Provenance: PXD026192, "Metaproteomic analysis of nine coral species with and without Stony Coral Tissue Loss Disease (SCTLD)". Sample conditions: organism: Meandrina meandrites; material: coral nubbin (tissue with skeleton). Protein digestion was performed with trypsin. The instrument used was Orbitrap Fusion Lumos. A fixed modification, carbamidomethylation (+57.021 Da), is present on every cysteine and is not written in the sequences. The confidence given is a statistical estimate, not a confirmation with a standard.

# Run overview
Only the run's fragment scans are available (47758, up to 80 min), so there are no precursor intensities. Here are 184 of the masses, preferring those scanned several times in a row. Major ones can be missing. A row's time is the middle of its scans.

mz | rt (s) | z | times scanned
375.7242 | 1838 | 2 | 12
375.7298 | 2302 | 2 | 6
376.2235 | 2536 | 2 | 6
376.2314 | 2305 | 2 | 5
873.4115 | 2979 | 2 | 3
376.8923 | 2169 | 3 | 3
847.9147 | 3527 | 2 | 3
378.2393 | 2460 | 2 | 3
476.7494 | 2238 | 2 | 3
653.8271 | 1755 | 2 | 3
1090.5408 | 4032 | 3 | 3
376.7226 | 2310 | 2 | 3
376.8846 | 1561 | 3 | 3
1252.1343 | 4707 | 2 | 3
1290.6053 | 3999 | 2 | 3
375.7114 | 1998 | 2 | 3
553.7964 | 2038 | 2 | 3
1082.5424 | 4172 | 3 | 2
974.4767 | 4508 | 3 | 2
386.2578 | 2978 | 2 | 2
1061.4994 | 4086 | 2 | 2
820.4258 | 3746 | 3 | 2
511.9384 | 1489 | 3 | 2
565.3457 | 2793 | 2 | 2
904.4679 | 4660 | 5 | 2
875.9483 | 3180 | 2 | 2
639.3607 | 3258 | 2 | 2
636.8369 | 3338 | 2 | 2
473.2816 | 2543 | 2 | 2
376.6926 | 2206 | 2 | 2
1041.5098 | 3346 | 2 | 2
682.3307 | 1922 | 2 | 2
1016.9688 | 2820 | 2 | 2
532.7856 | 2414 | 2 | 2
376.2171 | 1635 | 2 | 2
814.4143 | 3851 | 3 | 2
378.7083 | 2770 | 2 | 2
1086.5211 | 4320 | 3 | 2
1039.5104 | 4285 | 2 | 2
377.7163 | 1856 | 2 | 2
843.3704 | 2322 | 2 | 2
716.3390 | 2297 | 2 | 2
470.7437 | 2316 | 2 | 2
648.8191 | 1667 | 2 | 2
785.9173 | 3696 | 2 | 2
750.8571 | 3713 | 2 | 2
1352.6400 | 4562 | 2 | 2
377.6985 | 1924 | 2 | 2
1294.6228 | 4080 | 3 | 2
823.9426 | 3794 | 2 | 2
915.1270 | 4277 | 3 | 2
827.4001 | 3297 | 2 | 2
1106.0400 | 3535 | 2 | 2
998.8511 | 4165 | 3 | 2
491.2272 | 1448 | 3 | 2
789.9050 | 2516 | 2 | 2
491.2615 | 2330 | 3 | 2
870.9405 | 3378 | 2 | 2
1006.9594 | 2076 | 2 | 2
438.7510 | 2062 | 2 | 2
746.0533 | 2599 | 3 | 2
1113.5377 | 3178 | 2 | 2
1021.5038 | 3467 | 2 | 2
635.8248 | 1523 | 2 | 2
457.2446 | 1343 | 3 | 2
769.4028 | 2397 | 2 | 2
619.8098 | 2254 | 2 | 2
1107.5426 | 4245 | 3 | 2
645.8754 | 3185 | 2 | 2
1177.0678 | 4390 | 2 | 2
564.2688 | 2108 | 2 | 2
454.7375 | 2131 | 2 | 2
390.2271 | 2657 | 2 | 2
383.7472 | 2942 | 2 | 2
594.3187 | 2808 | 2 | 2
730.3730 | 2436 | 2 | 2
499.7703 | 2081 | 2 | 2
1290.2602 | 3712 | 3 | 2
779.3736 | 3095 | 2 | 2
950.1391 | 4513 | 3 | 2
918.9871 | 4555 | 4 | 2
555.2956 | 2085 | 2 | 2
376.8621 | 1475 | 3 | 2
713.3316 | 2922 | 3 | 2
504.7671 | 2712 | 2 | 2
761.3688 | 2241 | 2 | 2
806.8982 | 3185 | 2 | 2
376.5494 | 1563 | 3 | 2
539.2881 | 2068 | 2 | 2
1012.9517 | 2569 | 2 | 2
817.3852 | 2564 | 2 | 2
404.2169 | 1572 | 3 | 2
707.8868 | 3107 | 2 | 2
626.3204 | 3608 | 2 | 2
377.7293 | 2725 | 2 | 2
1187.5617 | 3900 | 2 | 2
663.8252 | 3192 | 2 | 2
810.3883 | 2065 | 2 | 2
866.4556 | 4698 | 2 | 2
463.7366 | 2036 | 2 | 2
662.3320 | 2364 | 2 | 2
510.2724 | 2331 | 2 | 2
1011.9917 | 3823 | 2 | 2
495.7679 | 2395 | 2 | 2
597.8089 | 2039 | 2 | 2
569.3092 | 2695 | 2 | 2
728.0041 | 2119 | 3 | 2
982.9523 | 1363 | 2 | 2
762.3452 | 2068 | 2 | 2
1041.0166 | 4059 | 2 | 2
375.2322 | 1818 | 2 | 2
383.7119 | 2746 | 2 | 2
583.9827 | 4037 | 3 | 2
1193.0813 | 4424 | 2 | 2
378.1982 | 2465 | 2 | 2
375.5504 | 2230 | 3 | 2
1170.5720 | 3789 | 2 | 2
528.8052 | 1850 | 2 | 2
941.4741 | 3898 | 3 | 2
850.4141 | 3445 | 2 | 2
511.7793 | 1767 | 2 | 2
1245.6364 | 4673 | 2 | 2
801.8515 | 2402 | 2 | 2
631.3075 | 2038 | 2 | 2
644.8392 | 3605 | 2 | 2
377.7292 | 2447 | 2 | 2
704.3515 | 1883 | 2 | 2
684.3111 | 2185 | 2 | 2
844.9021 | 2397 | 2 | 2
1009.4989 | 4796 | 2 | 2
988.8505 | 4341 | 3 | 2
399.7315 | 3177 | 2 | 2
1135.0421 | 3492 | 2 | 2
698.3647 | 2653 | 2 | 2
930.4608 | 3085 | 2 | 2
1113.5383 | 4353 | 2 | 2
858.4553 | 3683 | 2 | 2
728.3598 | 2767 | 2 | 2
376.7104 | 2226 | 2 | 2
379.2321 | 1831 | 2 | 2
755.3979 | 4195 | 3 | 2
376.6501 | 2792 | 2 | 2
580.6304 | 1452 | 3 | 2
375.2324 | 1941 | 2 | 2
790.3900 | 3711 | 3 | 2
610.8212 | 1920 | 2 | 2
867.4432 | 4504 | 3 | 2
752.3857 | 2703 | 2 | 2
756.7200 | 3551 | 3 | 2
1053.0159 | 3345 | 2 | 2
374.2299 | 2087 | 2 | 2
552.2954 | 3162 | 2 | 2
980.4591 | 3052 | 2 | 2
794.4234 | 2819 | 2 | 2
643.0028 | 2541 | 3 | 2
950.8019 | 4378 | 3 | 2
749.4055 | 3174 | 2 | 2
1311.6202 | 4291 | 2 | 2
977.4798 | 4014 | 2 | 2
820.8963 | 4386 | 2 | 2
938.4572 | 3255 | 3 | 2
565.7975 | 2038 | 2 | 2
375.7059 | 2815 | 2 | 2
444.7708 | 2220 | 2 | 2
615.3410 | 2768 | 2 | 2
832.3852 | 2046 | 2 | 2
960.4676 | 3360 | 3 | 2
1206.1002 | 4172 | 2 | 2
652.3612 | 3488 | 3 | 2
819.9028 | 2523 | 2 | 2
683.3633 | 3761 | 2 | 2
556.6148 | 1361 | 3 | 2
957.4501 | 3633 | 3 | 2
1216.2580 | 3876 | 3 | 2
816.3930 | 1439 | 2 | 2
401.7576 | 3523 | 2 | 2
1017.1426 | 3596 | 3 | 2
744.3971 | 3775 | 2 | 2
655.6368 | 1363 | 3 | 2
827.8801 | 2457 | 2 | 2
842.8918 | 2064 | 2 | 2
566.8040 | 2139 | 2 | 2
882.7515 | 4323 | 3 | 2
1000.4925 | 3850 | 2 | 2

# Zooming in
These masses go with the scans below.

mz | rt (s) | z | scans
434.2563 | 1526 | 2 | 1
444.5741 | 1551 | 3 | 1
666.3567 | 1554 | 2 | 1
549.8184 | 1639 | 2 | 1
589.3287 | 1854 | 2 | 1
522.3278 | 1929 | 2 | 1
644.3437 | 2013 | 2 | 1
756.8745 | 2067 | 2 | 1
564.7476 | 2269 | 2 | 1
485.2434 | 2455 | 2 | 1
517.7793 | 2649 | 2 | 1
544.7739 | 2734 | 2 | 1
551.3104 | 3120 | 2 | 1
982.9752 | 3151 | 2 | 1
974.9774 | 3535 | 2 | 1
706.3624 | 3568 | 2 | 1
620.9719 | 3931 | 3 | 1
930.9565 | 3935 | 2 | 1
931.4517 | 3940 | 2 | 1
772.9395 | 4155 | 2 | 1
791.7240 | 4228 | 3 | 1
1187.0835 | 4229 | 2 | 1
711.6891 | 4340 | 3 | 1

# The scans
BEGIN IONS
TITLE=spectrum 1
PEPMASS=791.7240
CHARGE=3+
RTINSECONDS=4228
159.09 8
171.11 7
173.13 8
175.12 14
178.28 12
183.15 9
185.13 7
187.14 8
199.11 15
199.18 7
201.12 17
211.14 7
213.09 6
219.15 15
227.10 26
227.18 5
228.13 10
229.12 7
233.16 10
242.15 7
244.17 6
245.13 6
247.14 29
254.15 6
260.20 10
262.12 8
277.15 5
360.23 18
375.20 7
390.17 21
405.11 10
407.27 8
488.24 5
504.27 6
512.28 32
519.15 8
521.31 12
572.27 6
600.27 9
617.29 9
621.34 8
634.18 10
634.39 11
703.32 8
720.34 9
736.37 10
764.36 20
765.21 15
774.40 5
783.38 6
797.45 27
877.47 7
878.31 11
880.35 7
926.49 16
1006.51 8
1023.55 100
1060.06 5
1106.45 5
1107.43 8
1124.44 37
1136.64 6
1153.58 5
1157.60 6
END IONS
Plausible peptides:
#1 VFIMDNCEDLIPEYLNFIK, probability 99%
Explained peaks: 1023.55 y8, 1124.44 b9, 512.28 y8^2, 247.14 b2, 797.45 y6, 227.10 int(PE), 390.17 int(PEY), 764.36 int(PEYLNF), 360.23 b3, 201.12 int(DL-CO), 926.49 y7, 199.11 int(PE-CO), 219.15 a2, 521.31 y4, 634.39 y5, 260.20 y2, 228.13 int(LN), 405.11 int(CED), 183.15 int(IP-CO), 617.29 int(PEYLN), 720.34 b6, 262.12 int(NF), 519.15 int(DNCE), 407.27 y3, 703.32 b6-NH3, 211.14 int(IP), 199.18 int(LI-CO), 375.20 int(LNF), 229.12 int(DL), 245.13 int(IM), 1136.64 y9, 227.18 int(LI), 277.15 int(YL)

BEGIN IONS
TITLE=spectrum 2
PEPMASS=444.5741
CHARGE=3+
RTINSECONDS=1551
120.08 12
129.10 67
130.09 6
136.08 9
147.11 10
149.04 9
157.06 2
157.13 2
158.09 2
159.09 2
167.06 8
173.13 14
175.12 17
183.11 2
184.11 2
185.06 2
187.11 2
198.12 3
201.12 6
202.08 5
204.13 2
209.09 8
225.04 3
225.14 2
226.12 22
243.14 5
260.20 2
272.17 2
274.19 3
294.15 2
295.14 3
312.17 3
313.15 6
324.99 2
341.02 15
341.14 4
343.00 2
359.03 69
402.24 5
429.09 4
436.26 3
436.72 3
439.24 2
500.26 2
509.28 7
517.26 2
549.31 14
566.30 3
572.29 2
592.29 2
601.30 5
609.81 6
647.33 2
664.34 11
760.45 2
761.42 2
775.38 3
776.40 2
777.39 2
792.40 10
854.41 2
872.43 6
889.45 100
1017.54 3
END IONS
Plausible peptides:
#1 LSNKPQDFQVR, probability 99%
Explained peaks: 889.45 y7, 226.12 int(PQ), 175.12 y1, 549.31 y4, 173.13 a2, 120.08 imm(F), 664.34 y5, 792.40 y6, 509.28 y8^2, 872.43 y7-NH3, 609.81 y10^2, 201.12 b2, 202.08 int(SN), 601.30 y10-NH3^2, 402.24 y3, 243.14 int(NK), 341.14 int(PQD), 274.19 y2, 775.38 y6-NH3, 436.72 y7-NH3^2, 198.12 int(PQ-CO), 566.30 y9^2, 1017.54 y8, 158.09 y1-NH3, 183.11 b2-H2O

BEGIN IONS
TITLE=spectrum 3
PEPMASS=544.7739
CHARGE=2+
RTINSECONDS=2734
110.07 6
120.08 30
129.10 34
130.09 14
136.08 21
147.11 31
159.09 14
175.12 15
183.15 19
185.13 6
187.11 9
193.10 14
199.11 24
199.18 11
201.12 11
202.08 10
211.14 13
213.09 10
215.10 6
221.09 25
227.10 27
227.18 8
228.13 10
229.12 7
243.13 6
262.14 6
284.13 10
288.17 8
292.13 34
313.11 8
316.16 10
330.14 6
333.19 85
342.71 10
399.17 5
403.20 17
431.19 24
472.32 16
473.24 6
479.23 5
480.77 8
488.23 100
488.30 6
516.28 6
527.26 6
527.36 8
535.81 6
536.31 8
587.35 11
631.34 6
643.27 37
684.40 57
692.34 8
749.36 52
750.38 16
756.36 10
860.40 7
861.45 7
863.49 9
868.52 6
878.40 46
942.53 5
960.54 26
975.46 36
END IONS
Plausible peptides:
#1 IPEGFPDWK, probability 99%
Explained peaks: 488.23 y8^2, 333.19 y2, 749.36 y6, 878.40 y7, 643.27 int(PEGFPD), 975.46 y8, 129.10 y1-H2O, 147.11 y1, 120.08 imm(F), 227.10 int(PE), 431.19 y3-NH3, 199.11 int(PE-CO), 183.15 a2, 159.09 imm(W), 130.09 y1-NH3, 211.14 b2, 284.13 int(PEG), 213.09 int(PD), 756.36 b7, 316.16 y2-NH3, 692.34 y5, 860.40 y7-H2O, 527.26 y4-H2O, 399.17 int(PDW), 479.23 y8-H2O^2

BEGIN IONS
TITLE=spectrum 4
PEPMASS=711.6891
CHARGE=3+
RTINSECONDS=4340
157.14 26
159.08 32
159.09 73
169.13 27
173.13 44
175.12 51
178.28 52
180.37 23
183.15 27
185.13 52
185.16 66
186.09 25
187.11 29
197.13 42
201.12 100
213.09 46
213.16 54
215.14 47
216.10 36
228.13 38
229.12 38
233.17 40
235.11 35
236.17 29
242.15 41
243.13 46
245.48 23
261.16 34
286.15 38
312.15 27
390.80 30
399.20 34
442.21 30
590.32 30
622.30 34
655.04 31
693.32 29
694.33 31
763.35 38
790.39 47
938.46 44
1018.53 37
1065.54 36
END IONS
Plausible peptides: no reliable match

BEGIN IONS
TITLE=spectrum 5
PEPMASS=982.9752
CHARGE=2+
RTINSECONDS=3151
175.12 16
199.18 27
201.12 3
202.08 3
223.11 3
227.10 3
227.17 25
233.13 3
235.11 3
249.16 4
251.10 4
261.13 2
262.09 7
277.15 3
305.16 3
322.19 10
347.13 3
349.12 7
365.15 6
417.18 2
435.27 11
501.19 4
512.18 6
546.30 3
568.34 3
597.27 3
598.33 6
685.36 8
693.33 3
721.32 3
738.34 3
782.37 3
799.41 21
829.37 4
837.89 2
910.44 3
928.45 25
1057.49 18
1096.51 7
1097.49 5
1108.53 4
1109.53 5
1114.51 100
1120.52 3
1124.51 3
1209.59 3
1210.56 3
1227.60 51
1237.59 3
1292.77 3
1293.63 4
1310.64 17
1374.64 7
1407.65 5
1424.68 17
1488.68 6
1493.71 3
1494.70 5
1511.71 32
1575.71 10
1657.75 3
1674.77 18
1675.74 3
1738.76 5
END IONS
Plausible peptides:
#1 ILYSNM[Oxidation]IGEENSYLFR, probability 99%
Explained peaks: 1114.51 y9, 1227.60 y10, 1511.71 y13-CH4SO, 199.18 a2, 227.17 b2, 928.45 y7, 799.41 y6, 1057.49 y8, 1674.77 y14-CH4SO, 1310.64 y11-CH4SO, 1424.68 y12-CH4SO, 175.12 y1, 435.27 y3, 1575.71 y13, 322.19 y2, 685.36 y5, 349.12 int(SNM[Oxidation]), 262.09 int(NM[Oxidation]), 1096.51 y9-H2O, 1374.64 y11, 512.18 int(YSNM[Oxidation]), 598.33 y4, 365.15 int(YSN), 1488.68 y12, 1097.49 y9-NH3, 1738.76 y14, 251.10 int(YS), 249.16 int(LY-CO), 202.08 int(SN), 347.13 int(YSN-H2O), 738.34 b6, 223.11 int(YS-CO), 1209.59 y10-H2O, 910.44 y7-H2O, 277.15 int(LY), 721.32 b6-NH3, 305.16 y2-NH3, 1210.56 y10-NH3, 233.13 int(M[Oxidation]I-CO), 261.13 int(M[Oxidation]I)

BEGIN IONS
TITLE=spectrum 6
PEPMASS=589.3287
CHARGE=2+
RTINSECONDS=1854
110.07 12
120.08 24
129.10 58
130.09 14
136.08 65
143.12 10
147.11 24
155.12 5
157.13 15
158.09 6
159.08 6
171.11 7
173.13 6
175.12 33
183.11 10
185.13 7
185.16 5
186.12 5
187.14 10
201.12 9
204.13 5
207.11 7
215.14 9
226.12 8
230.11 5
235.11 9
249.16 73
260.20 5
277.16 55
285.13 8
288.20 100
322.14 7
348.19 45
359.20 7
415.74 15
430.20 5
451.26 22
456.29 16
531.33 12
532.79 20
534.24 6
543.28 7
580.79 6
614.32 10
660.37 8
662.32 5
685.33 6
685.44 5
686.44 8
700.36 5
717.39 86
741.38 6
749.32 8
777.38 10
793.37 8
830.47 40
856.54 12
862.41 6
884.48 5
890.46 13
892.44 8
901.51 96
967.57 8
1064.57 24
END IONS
Plausible peptides:
#1 IYAIGEKDLR, probability 90%
Explained peaks: 288.20 y2, 901.51 y8, 717.39 y6, 249.16 a2, 136.08 imm(Y), 277.16 b2, 348.19 b3, 830.47 y7, 175.12 y1, 1064.57 y9, 451.26 y8^2, 532.79 y9^2, 415.74 y7^2, 157.13 int(AI-CO), 890.46 b8, 531.33 y4, 143.12 int(IG-CO), 235.11 int(YA), 660.37 y5, 185.13 int(AI), 359.20 y6^2, 171.11 int(IG), 207.11 int(YA-CO), 158.09 y1-NH3, 884.48 y8-NH3, 430.20 int(GEKD), 700.36 y6-NH3

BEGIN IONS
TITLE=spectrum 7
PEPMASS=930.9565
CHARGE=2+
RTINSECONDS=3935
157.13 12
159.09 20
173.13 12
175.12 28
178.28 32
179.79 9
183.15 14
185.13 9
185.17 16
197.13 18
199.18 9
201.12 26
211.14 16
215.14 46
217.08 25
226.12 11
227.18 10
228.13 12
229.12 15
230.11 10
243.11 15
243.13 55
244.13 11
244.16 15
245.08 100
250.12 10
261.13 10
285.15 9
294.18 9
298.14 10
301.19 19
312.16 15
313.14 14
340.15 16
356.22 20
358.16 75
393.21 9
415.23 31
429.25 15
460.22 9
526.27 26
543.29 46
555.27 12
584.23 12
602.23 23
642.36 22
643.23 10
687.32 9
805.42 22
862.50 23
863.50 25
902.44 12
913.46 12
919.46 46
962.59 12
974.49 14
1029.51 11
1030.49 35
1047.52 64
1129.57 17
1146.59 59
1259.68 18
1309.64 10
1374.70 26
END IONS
Plausible peptides:
#1 DELEDLVQNYVQNGPK, probability 99%
Explained peaks: 245.08 b2, 358.16 b3, 1047.52 y9, 1146.59 y10, 243.13 int(EL), 919.46 y8, 543.29 y5, 215.14 int(EL-CO), 1030.49 y9-NH3, 415.23 y4, 1374.70 y12, 201.12 int(DL-CO), 526.27 y5-NH3, 217.08 a2, 602.23 b5, 642.36 y6, 805.42 y7, 301.19 y3, 1259.68 y11, 1129.57 y10-NH3, 340.15 b3-H2O, 243.11 int(QN), 244.16 y2, 229.12 int(DL), 228.13 int(VQ), 584.23 b5-H2O, 902.44 y8-NH3

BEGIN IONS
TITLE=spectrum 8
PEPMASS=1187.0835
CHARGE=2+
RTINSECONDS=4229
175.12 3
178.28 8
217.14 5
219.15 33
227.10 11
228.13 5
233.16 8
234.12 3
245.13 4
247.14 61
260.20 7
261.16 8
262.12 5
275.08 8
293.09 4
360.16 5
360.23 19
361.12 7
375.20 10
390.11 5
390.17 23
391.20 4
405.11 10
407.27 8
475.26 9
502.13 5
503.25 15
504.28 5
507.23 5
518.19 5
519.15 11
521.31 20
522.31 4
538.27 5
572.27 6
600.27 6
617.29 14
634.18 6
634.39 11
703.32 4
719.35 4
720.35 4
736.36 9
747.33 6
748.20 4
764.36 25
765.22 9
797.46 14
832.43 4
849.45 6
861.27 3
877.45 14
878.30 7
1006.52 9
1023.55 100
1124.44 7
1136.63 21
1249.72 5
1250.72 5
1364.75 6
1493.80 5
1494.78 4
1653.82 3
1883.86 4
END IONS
Same neutral mass as scan 1, in a different charge state and at about the same time. Shared peaks include scan 1's b9, y2, y3, y4, y5, y6, y8 and y9.
Plausible peptides:
#1 VFIMDNCEDLIPEYLNFIK, probability 99%
Explained peaks: 1023.55 y8, 247.14 b2, 219.15 a2, 764.36 int(PEYLNF), 390.17 int(PEY), 1136.63 y9, 521.31 y4, 360.23 b3, 503.25 int(IPEY), 797.46 y6, 617.29 int(PEYLN), 634.39 y5, 227.10 int(PE), 519.15 int(DNCE), 375.20 int(LNF), 405.11 int(CED), 1006.52 y8-NH3, 233.16 int(FI-CO), 275.08 int(NC), 261.16 int(FI), 407.27 y3, 260.20 y2, 1124.44 b9, 361.12 int(MDN), 1364.75 y11, 538.27 int(YLNF), 217.14 int(IM-CO), 228.13 int(LN), 390.11 int(DNC), 507.23 int(FIMD), 518.19 int(CEDL), 1250.72 y10+i, 360.16 int(IMD), 262.12 int(NF), 1249.72 y10, 1493.80 y12, 391.20 int(YLN), 720.35 b6, 703.32 b6-NH3, 245.13 int(IM), 234.12 int(NF-CO), 1653.82 y13

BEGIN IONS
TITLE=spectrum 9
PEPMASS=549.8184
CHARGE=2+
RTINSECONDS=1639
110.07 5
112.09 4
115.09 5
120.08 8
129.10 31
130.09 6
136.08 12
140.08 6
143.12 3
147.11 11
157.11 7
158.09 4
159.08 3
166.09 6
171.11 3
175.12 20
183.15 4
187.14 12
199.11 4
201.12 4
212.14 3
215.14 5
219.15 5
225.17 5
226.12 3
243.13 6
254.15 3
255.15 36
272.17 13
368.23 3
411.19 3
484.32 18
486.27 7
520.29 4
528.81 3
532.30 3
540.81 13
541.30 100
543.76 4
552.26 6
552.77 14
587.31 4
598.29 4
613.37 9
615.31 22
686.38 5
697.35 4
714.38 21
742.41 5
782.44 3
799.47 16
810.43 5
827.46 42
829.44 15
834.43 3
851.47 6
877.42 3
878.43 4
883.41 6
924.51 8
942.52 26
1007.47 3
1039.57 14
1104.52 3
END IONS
Plausible peptides: no reliable match

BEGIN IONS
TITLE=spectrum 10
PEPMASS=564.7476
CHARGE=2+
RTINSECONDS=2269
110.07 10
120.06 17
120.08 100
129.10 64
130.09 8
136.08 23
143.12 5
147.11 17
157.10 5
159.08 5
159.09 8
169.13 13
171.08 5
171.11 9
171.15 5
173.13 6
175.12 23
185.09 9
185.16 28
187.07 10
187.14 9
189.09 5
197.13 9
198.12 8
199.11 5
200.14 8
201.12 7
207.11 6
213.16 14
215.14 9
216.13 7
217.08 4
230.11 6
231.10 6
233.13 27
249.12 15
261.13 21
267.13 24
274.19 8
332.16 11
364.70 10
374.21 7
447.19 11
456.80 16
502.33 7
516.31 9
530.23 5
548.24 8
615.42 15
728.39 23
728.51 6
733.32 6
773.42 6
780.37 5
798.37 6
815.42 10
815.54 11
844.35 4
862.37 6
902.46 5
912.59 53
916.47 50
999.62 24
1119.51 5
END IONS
Plausible peptides:
#1 M[Oxidation]LADTQGEFT, probability 99%
Explained peaks: 120.08 imm(F), 233.13 a2, 267.13 y2, 261.13 b2, 120.06 y1, 249.12 y2-H2O, 332.16 b3, 447.19 b4, 197.13 b2-CH4SO, 548.24 b5, 798.37 b8-CH4SO, 733.32 b7, 862.37 b8, 530.23 b5-H2O, 844.35 b8-H2O

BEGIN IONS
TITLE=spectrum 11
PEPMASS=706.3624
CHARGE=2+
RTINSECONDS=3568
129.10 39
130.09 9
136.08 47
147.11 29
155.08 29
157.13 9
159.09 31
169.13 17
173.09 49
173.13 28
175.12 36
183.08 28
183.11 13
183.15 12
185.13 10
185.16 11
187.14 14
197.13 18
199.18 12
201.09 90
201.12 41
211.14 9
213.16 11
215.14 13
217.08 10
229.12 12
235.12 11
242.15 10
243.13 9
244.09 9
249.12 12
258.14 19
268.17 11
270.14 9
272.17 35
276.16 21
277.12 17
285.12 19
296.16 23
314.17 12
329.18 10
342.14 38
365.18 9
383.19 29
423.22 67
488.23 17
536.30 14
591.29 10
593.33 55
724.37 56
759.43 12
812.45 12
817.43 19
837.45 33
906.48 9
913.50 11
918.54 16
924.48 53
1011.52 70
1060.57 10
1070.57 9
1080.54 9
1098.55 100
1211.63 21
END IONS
Plausible peptides:
#1 EALSSSLMGIFEK, probability 99%
Explained peaks: 1098.55 y10, 201.09 b2, 1011.52 y9, 423.22 y3, 724.37 y6, 593.33 y5, 924.48 y8, 173.09 a2, 201.12 int(LS), 129.10 y1-H2O, 837.45 y7, 147.11 y1, 383.19 b4-H2O, 183.08 b2-H2O, 173.13 int(LS-CO), 296.16 b3-H2O, 1211.63 y11, 276.16 y2, 258.14 y2-H2O, 277.12 int(FE), 488.23 b5, 536.30 y4, 183.11 int(LS-H2O), 249.12 int(FE-CO), 314.17 b3, 185.13 int(AL), 906.48 y8-H2O, 157.13 int(AL-CO), 1080.54 y10-H2O, 130.09 y1-NH3

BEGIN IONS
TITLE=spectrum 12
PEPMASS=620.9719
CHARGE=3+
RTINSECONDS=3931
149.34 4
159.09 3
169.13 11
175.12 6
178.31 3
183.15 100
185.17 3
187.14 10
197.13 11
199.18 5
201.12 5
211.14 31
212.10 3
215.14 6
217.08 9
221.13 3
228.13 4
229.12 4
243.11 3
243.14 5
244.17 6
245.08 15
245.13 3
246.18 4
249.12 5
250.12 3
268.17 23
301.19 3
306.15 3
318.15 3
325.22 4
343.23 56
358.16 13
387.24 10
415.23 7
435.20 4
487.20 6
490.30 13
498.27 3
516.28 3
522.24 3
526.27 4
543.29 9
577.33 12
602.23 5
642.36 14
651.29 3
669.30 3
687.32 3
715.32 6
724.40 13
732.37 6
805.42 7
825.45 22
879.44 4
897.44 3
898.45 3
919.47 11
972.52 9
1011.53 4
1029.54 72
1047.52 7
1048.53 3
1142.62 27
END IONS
The same neutral mass as scan 7, in a different charge state and at about the same time. Shared peaks include scan 7's y2, y3, y4, y5, y6, y7, y8 and y9.
Plausible peptides:
#1 DELEDLVQNYVQNGPK, probability 99%
Explained peaks: 245.08 b2, 642.36 y6, 358.16 b3, 919.47 y8, 217.08 a2, 543.29 y5, 805.42 y7, 415.23 y4, 1047.52 y9, 715.32 b6, 244.17 y2, 487.20 b4, 602.23 b5, 526.27 y5-NH3, 301.19 y3, 687.32 a6

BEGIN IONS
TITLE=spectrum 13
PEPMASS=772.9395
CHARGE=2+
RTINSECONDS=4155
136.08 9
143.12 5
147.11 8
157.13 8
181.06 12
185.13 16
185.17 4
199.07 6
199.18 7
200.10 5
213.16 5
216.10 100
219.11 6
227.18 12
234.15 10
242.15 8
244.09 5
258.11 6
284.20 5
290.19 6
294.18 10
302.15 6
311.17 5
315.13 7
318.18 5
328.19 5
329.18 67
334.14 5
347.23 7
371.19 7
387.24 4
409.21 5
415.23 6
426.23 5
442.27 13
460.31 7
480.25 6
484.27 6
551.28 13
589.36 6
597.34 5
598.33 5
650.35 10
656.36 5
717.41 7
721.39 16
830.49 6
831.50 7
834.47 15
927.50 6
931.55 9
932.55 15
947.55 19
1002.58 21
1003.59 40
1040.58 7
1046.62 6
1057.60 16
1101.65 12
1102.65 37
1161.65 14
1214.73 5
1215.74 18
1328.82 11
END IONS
Plausible peptides:
#1 IAAQDVLLAVAADFK, probability 99%
Explained peaks: 947.55 y9, 721.39 y7, 185.13 b2, 834.47 y8, 1161.65 y11, 551.28 y5, 650.35 y6, 294.18 y2, 157.13 a2, 242.15 int(AVA), 147.11 y1, 315.13 int(AQD), 1046.62 y10, 480.25 y4, 258.11 int(AAD), 284.20 int(LAV), 334.14 int(ADF), 409.21 y3, 328.19 int(DVL), 598.33 b6
Apparently also in the isolation window: SQLLVATLQELLSK, charge 2, m/z 771.96; its peaks: 216.10 b2, 234.15 y2, 329.18 b3, 347.23 y3, 442.27 b4, 460.31 y4, 589.36 y5, 717.41 y6, 830.49 y7, 931.55 y8, 1002.58 y9, 1101.65 y10, 1214.73 y11

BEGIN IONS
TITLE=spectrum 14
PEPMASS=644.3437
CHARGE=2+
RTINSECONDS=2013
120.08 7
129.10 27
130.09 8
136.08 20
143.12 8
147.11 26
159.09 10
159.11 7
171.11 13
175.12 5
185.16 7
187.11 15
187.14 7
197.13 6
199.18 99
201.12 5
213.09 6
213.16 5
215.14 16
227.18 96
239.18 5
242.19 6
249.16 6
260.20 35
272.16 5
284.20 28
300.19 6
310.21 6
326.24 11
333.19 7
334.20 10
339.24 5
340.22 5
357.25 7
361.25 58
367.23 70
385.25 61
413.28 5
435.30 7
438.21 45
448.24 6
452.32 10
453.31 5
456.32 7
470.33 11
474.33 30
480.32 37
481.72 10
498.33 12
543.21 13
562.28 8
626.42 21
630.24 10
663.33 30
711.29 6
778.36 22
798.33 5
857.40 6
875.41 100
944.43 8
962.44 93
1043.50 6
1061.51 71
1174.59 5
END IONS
Plausible peptides:
#1 LLVSPDTNDSVK, probability 99%
Explained peaks: 875.41 y8, 199.18 a2, 227.18 b2, 962.44 y9, 1061.51 y10, 438.21 y8^2, 663.33 y6, 129.10 y1-H2O, 147.11 y1, 778.36 y7, 187.11 int(VS), 543.21 int(PDTND), 326.24 b3, 630.24 int(PDTNDS), 481.72 y9^2, 130.09 y1-NH3, 562.28 y5, 944.43 y9-H2O, 185.16 int(LV-CO), 159.11 int(VS-CO), 1043.50 y10-H2O, 857.40 y8-H2O, 300.19 int(LVS), 213.09 int(PD), 448.24 y4, 1174.59 y11, 213.16 int(LV), 413.28 b4

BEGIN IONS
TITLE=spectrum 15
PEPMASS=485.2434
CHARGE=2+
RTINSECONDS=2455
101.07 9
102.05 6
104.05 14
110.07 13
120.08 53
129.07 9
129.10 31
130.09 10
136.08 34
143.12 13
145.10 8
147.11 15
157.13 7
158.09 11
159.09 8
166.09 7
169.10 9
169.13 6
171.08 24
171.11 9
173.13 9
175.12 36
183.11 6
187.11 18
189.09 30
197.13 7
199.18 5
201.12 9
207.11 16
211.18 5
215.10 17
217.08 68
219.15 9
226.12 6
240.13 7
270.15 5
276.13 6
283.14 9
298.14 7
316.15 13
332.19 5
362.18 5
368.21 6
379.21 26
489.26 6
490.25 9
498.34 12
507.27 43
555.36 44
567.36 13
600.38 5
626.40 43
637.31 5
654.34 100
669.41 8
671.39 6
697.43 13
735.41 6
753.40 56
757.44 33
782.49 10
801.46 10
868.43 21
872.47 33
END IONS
Plausible peptides:
#1 TDVFQGFR, probability 99%
Explained peaks: 654.34 y5, 217.08 b2, 753.40 y6, 120.08 imm(F), 507.27 y4, 175.12 y1, 189.09 a2, 379.21 y3, 868.43 y7, 187.11 int(DV-CO), 215.10 int(DV), 316.15 b3, 158.09 y1-NH3, 490.25 y4-NH3, 101.07 imm(Q), 298.14 b3-H2O, 276.13 int(FQ), 489.26 y4-H2O, 362.18 y3-NH3, 637.31 y5-NH3

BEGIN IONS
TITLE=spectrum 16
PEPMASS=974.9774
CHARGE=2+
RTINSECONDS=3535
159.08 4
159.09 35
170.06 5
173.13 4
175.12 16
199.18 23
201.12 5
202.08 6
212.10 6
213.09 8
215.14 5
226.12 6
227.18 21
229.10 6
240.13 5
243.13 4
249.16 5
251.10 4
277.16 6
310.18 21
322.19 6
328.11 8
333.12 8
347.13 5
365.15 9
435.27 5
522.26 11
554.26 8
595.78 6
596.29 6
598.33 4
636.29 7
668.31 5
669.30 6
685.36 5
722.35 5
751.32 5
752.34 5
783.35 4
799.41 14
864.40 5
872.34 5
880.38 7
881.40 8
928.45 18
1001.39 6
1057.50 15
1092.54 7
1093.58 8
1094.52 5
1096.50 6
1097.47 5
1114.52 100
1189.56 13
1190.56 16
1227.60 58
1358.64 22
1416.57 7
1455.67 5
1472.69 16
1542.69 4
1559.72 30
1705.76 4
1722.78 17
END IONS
Compared with scan 5, this peptide measures about 16.00 Da lighter. Recurring here: that scan's y3, y4, y5, y6, y7, y8, y9 and y10. Shifted by that mass: that scan's b6 to 722.35, y11 to 1358.64, y12 to 1472.69, y13 to 1559.72, y14 to 1722.78.
Plausible peptides:
#1 ILYSNMIGEENSYLFR, probability 99%
Explained peaks: 1114.52 y9, 1227.60 y10, 1559.72 y13, 199.18 a2, 1358.64 y11, 227.18 b2, 928.45 y7, 1722.78 y14, 1472.69 y12, 175.12 y1, 1057.50 y8, 799.41 y6, 365.15 int(YSN), 333.12 int(SNM), 1096.50 y9-H2O, 322.19 y2, 277.16 int(LY), 202.08 int(SN), 435.27 y3, 685.36 y5, 722.35 b6, 1455.67 y12-NH3, 249.16 int(LY-CO), 347.13 int(YSN-H2O), 1542.69 y13-NH3, 251.10 int(YS), 1705.76 y14-NH3, 598.33 y4
Apparently also in the isolation window: KPDDWDDEIDGEWEPPMIDNPDYK, charge 3, m/z 973.75; its peaks: 310.18 y2, 522.26 y4, 636.29 y5, 751.32 y6, 864.40 y7, 872.34 b7, 1001.39 b8, 1189.56 y10

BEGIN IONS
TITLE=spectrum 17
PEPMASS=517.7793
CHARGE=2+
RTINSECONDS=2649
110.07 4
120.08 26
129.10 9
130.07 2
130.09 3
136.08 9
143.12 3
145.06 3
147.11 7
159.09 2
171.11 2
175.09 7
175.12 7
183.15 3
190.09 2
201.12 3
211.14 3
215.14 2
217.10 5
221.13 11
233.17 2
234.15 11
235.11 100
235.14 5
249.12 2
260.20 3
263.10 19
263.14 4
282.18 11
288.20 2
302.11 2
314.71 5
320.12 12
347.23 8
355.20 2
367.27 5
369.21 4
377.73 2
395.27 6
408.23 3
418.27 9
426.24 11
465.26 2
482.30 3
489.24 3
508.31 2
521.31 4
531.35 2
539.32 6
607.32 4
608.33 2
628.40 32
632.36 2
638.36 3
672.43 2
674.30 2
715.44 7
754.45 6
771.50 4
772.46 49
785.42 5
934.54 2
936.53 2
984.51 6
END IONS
Plausible peptides:
#1 DFGSPLAISK, probability 99%
Explained peaks: 235.11 a2, 772.46 y8, 628.40 y6, 120.08 imm(F), 263.10 b2, 320.12 b3, 234.15 y2, 282.18 int(PLA), 129.10 y1-H2O, 418.27 y4, 347.23 y3, 147.11 y1, 715.44 y7, 754.45 y8-H2O, 395.27 int(PLAI), 314.71 y6^2, 369.21 int(SPLA), 211.14 int(PL), 482.30 int(PLAIS), 130.09 y1-NH3, 145.06 int(GS), 201.12 int(IS), 183.15 int(PL-CO), 302.11 b3-H2O, 531.35 y5, 377.73 y8-H2O^2, 355.20 int(GSPL)

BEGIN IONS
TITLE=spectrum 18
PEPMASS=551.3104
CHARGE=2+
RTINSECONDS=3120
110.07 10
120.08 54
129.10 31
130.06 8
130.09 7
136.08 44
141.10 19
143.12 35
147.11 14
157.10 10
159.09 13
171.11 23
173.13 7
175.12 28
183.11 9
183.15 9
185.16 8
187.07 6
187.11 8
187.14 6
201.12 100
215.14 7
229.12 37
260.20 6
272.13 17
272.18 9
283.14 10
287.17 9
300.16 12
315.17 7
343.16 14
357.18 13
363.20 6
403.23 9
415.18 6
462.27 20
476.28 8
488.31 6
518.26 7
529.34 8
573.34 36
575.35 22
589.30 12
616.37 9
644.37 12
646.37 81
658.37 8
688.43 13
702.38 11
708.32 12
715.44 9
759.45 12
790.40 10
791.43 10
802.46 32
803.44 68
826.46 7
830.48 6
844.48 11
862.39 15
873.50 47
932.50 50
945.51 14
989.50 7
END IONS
Plausible peptides:
#1 DLASVQN[Deamidated]LIK, probability 95%
Explained peaks: 201.12 a2, 873.50 y8, 229.12 b2, 802.46 y7, 129.10 y1-H2O, 147.11 y1, 343.16 int(VQN[Deamidated]), 357.18 int(QN[Deamidated]L), 300.16 b3, 616.37 y5, 715.44 y6, 130.09 y1-NH3, 315.17 int(SVQ), 260.20 y2, 488.31 y4

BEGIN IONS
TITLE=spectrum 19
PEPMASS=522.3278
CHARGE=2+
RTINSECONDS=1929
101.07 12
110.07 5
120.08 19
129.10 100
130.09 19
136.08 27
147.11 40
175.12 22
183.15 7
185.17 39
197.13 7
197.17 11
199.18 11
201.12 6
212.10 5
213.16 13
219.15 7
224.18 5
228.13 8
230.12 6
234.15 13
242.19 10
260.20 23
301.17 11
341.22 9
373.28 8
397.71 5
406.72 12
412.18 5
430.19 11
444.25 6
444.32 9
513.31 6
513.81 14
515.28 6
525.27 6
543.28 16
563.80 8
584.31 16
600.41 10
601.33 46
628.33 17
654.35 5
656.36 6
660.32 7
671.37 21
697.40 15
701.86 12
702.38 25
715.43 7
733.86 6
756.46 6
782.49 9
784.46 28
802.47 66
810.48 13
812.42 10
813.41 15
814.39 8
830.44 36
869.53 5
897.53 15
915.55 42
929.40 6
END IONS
Plausible peptides:
#1 KLSDGVAILK, probability 99%
Explained peaks: 129.10 y1-H2O, 802.47 y8, 915.55 y9, 147.11 y1, 784.46 b8, 260.20 y2, 671.37 b7, 130.09 y1-NH3, 513.81 prec-NH3^2, 600.41 y6, 242.19 b2, 341.22 int(GVAI), 444.32 y4, 228.13 int(GVA), 373.28 y3, 715.43 y7, 444.25 b4, 756.46 a8, 224.18 b2-H2O, 654.35 b7-NH3

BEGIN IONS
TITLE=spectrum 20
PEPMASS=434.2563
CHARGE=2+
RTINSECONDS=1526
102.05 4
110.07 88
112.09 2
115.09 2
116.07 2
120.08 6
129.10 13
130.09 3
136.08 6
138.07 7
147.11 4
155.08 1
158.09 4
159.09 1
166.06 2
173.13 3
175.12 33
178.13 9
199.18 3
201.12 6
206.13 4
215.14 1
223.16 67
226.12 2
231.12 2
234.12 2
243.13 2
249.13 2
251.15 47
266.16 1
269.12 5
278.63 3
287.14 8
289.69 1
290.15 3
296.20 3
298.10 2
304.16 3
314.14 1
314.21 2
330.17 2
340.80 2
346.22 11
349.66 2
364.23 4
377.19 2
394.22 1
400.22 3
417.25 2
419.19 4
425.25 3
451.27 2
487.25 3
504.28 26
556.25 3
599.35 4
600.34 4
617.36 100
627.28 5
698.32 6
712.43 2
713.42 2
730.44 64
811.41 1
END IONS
Plausible peptides:
#1 HLISIER, probability 98%
Explained peaks: 617.36 y5, 110.07 imm(H), 223.16 a2, 730.44 y6, 251.15 b2, 175.12 y1, 504.28 y4, 346.22 b3-H2O, 287.14 y2-NH3, 201.12 int(IS), 158.09 y1-NH3, 599.35 y5-H2O, 102.05 imm(E), 364.23 b3, 600.34 y5-NH3, 296.20 int(LIS-H2O), 400.22 y3-NH3, 487.25 y4-NH3, 304.16 y2, 425.25 prec-H2O^2, 173.13 int(IS-CO), 112.09 imm(R-NH3), 417.25 y3, 314.21 int(LIS), 243.13 int(IE), 713.42 y6-NH3, 712.43 y6-H2O, 451.27 b4, 330.17 int(SIE), 215.14 int(IE-CO)

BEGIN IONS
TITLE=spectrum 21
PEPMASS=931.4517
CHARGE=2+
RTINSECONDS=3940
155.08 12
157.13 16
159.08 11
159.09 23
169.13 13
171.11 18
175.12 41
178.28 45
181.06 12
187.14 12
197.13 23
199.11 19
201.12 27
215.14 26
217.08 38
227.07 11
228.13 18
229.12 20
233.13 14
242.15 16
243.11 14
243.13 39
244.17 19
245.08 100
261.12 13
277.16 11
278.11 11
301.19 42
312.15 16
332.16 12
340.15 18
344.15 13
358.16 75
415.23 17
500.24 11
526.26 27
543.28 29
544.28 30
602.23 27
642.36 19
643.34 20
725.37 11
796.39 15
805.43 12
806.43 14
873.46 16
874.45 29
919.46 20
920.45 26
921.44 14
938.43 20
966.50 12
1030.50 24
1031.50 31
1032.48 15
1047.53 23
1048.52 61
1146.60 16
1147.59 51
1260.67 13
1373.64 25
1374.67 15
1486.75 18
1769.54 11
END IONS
Relative to scan 7, the neutral mass is about 0.99 Da heavier. Recurring here: scan 7's b3, b5, y2, y3, y4, y5, y6 and y7. Moved by the same mass: that scan's y8 to 920.45, y9 to 1048.52, y10 to 1147.59, y11 to 1260.67.
Plausible peptides:
#1 DELEDLVQN[Deamidated]YVQNGPK, probability 80%
#2 DELEDLVQ[Deamidated]NYVQNGPK, probability 5%
#3 something else, probability 15%
Explained peaks, taking the likeliest candidate: 245.08 b2, 358.16 b3, 1048.52 y9, 1147.59 y10, 301.19 y3, 243.13 int(EL), 217.08 a2, 1031.50 y9-NH3, 543.28 y5, 526.26 y5-NH3, 201.12 int(DL-CO), 602.23 b5, 215.14 int(EL-CO), 920.45 y8, 229.12 int(DL), 642.36 y6, 244.17 y2, 340.15 b3-H2O, 228.13 int(VQ), 415.23 y4, 796.39 b7-H2O, 243.11 int(QN), 1260.67 y11, 805.43 y7, 155.08 int(GP), 227.07 b2-H2O

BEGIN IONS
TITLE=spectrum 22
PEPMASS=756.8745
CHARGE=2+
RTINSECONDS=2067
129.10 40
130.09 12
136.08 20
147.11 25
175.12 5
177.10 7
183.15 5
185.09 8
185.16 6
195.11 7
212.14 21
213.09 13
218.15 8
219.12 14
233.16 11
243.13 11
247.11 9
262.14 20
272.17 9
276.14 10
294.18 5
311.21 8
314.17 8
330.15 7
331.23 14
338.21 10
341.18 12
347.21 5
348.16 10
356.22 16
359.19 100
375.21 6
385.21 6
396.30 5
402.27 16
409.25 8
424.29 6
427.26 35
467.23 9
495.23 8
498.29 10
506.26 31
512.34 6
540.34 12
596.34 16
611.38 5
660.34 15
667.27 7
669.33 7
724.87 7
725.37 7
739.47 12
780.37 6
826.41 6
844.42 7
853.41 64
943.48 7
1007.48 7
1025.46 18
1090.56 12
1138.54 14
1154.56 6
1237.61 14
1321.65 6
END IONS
Plausible peptides:
#1 KM[Oxidation]VIGDPSYFPDK, probability 99%
Explained peaks: 359.19 y3, 853.41 y7, 129.10 y1-H2O, 506.26 y4, 147.11 y1, 212.14 b2-CH4SO, 262.14 y2, 136.08 imm(Y), 1025.46 y9, 596.34 b6-CH4SO, 660.34 b6, 1138.54 y10, 219.12 int(M[Oxidation]V-CO), 1237.61 y11, 213.09 int(DP), 341.18 y3-H2O, 1090.56 b10-CH4SO, 130.09 y1-NH3, 348.16 int(PSY), 276.14 b2, 247.11 int(M[Oxidation]V), 495.23 int(PSYF), 185.09 int(PS), 311.21 b3-CH4SO, 725.37 prec-CH4SO^2+i, 1007.48 b9, 669.33 y5, 943.48 b9-CH4SO, 844.42 b8, 724.87 prec-CH4SO^2, 330.15 int(PSY-H2O), 826.41 b8-H2O, 375.21 b3, 1154.56 b10, 424.29 b4-CH4SO, 385.21 int(VIGD), 347.21 a3

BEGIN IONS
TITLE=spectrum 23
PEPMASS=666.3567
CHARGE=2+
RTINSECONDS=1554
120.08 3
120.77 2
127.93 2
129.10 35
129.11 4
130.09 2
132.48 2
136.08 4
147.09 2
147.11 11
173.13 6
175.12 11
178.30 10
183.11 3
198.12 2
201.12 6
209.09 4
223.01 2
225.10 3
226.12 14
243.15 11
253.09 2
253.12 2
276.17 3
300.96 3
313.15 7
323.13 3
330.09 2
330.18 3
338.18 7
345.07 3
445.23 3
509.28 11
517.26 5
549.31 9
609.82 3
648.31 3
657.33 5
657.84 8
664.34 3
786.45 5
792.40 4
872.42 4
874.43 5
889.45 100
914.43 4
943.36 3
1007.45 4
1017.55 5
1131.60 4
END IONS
Same neutral mass as scan 2, at another charge and at about the same time. Shared peaks include scan 2's y1, y4, y5, y6, y7, y8, y8^2 and y10^2.
Plausible peptides:
#1 LSNKPQDFQVR, probability 99%
Explained peaks: 889.45 y7, 226.12 int(PQ), 175.12 y1, 243.15 int(NK), 509.28 y8^2, 549.31 y4, 657.84 prec-NH3^2, 201.12 b2, 173.13 a2, 1017.55 y8, 129.11 imm(R), 872.42 y7-NH3, 792.40 y6, 609.82 y10^2, 120.08 imm(F), 664.34 y5, 330.18 int(SNK), 183.11 b2-H2O, 445.23 y7^2, 198.12 int(PQ-CO)

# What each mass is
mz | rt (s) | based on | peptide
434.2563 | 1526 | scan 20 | HLISIER
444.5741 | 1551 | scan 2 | LSNKPQDFQVR
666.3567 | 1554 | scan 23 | LSNKPQDFQVR
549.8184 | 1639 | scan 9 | not assigned
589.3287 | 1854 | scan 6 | IYAIGEKDLR
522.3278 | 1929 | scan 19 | KLSDGVAILK
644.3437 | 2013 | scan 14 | LLVSPDTNDSVK
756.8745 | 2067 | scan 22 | KM[Oxidation]VIGDPSYFPDK
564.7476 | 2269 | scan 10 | M[Oxidation]LADTQGEFT
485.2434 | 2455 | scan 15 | TDVFQGFR
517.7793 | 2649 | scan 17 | DFGSPLAISK
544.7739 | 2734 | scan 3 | IPEGFPDWK
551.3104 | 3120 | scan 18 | DLASVQN[Deamidated]LIK
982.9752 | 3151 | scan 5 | ILYSNM[Oxidation]IGEENSYLFR
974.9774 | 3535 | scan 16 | ILYSNMIGEENSYLFR
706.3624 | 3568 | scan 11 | EALSSSLMGIFEK
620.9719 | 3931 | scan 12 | DELEDLVQNYVQNGPK
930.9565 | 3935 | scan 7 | DELEDLVQNYVQNGPK
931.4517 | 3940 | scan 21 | DELEDLVQN[Deamidated]YVQNGPK (uncertain)
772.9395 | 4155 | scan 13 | IAAQDVLLAVAADFK
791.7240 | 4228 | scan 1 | VFIMDNCEDLIPEYLNFIK
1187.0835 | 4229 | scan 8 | VFIMDNCEDLIPEYLNFIK
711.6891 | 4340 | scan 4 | not assigned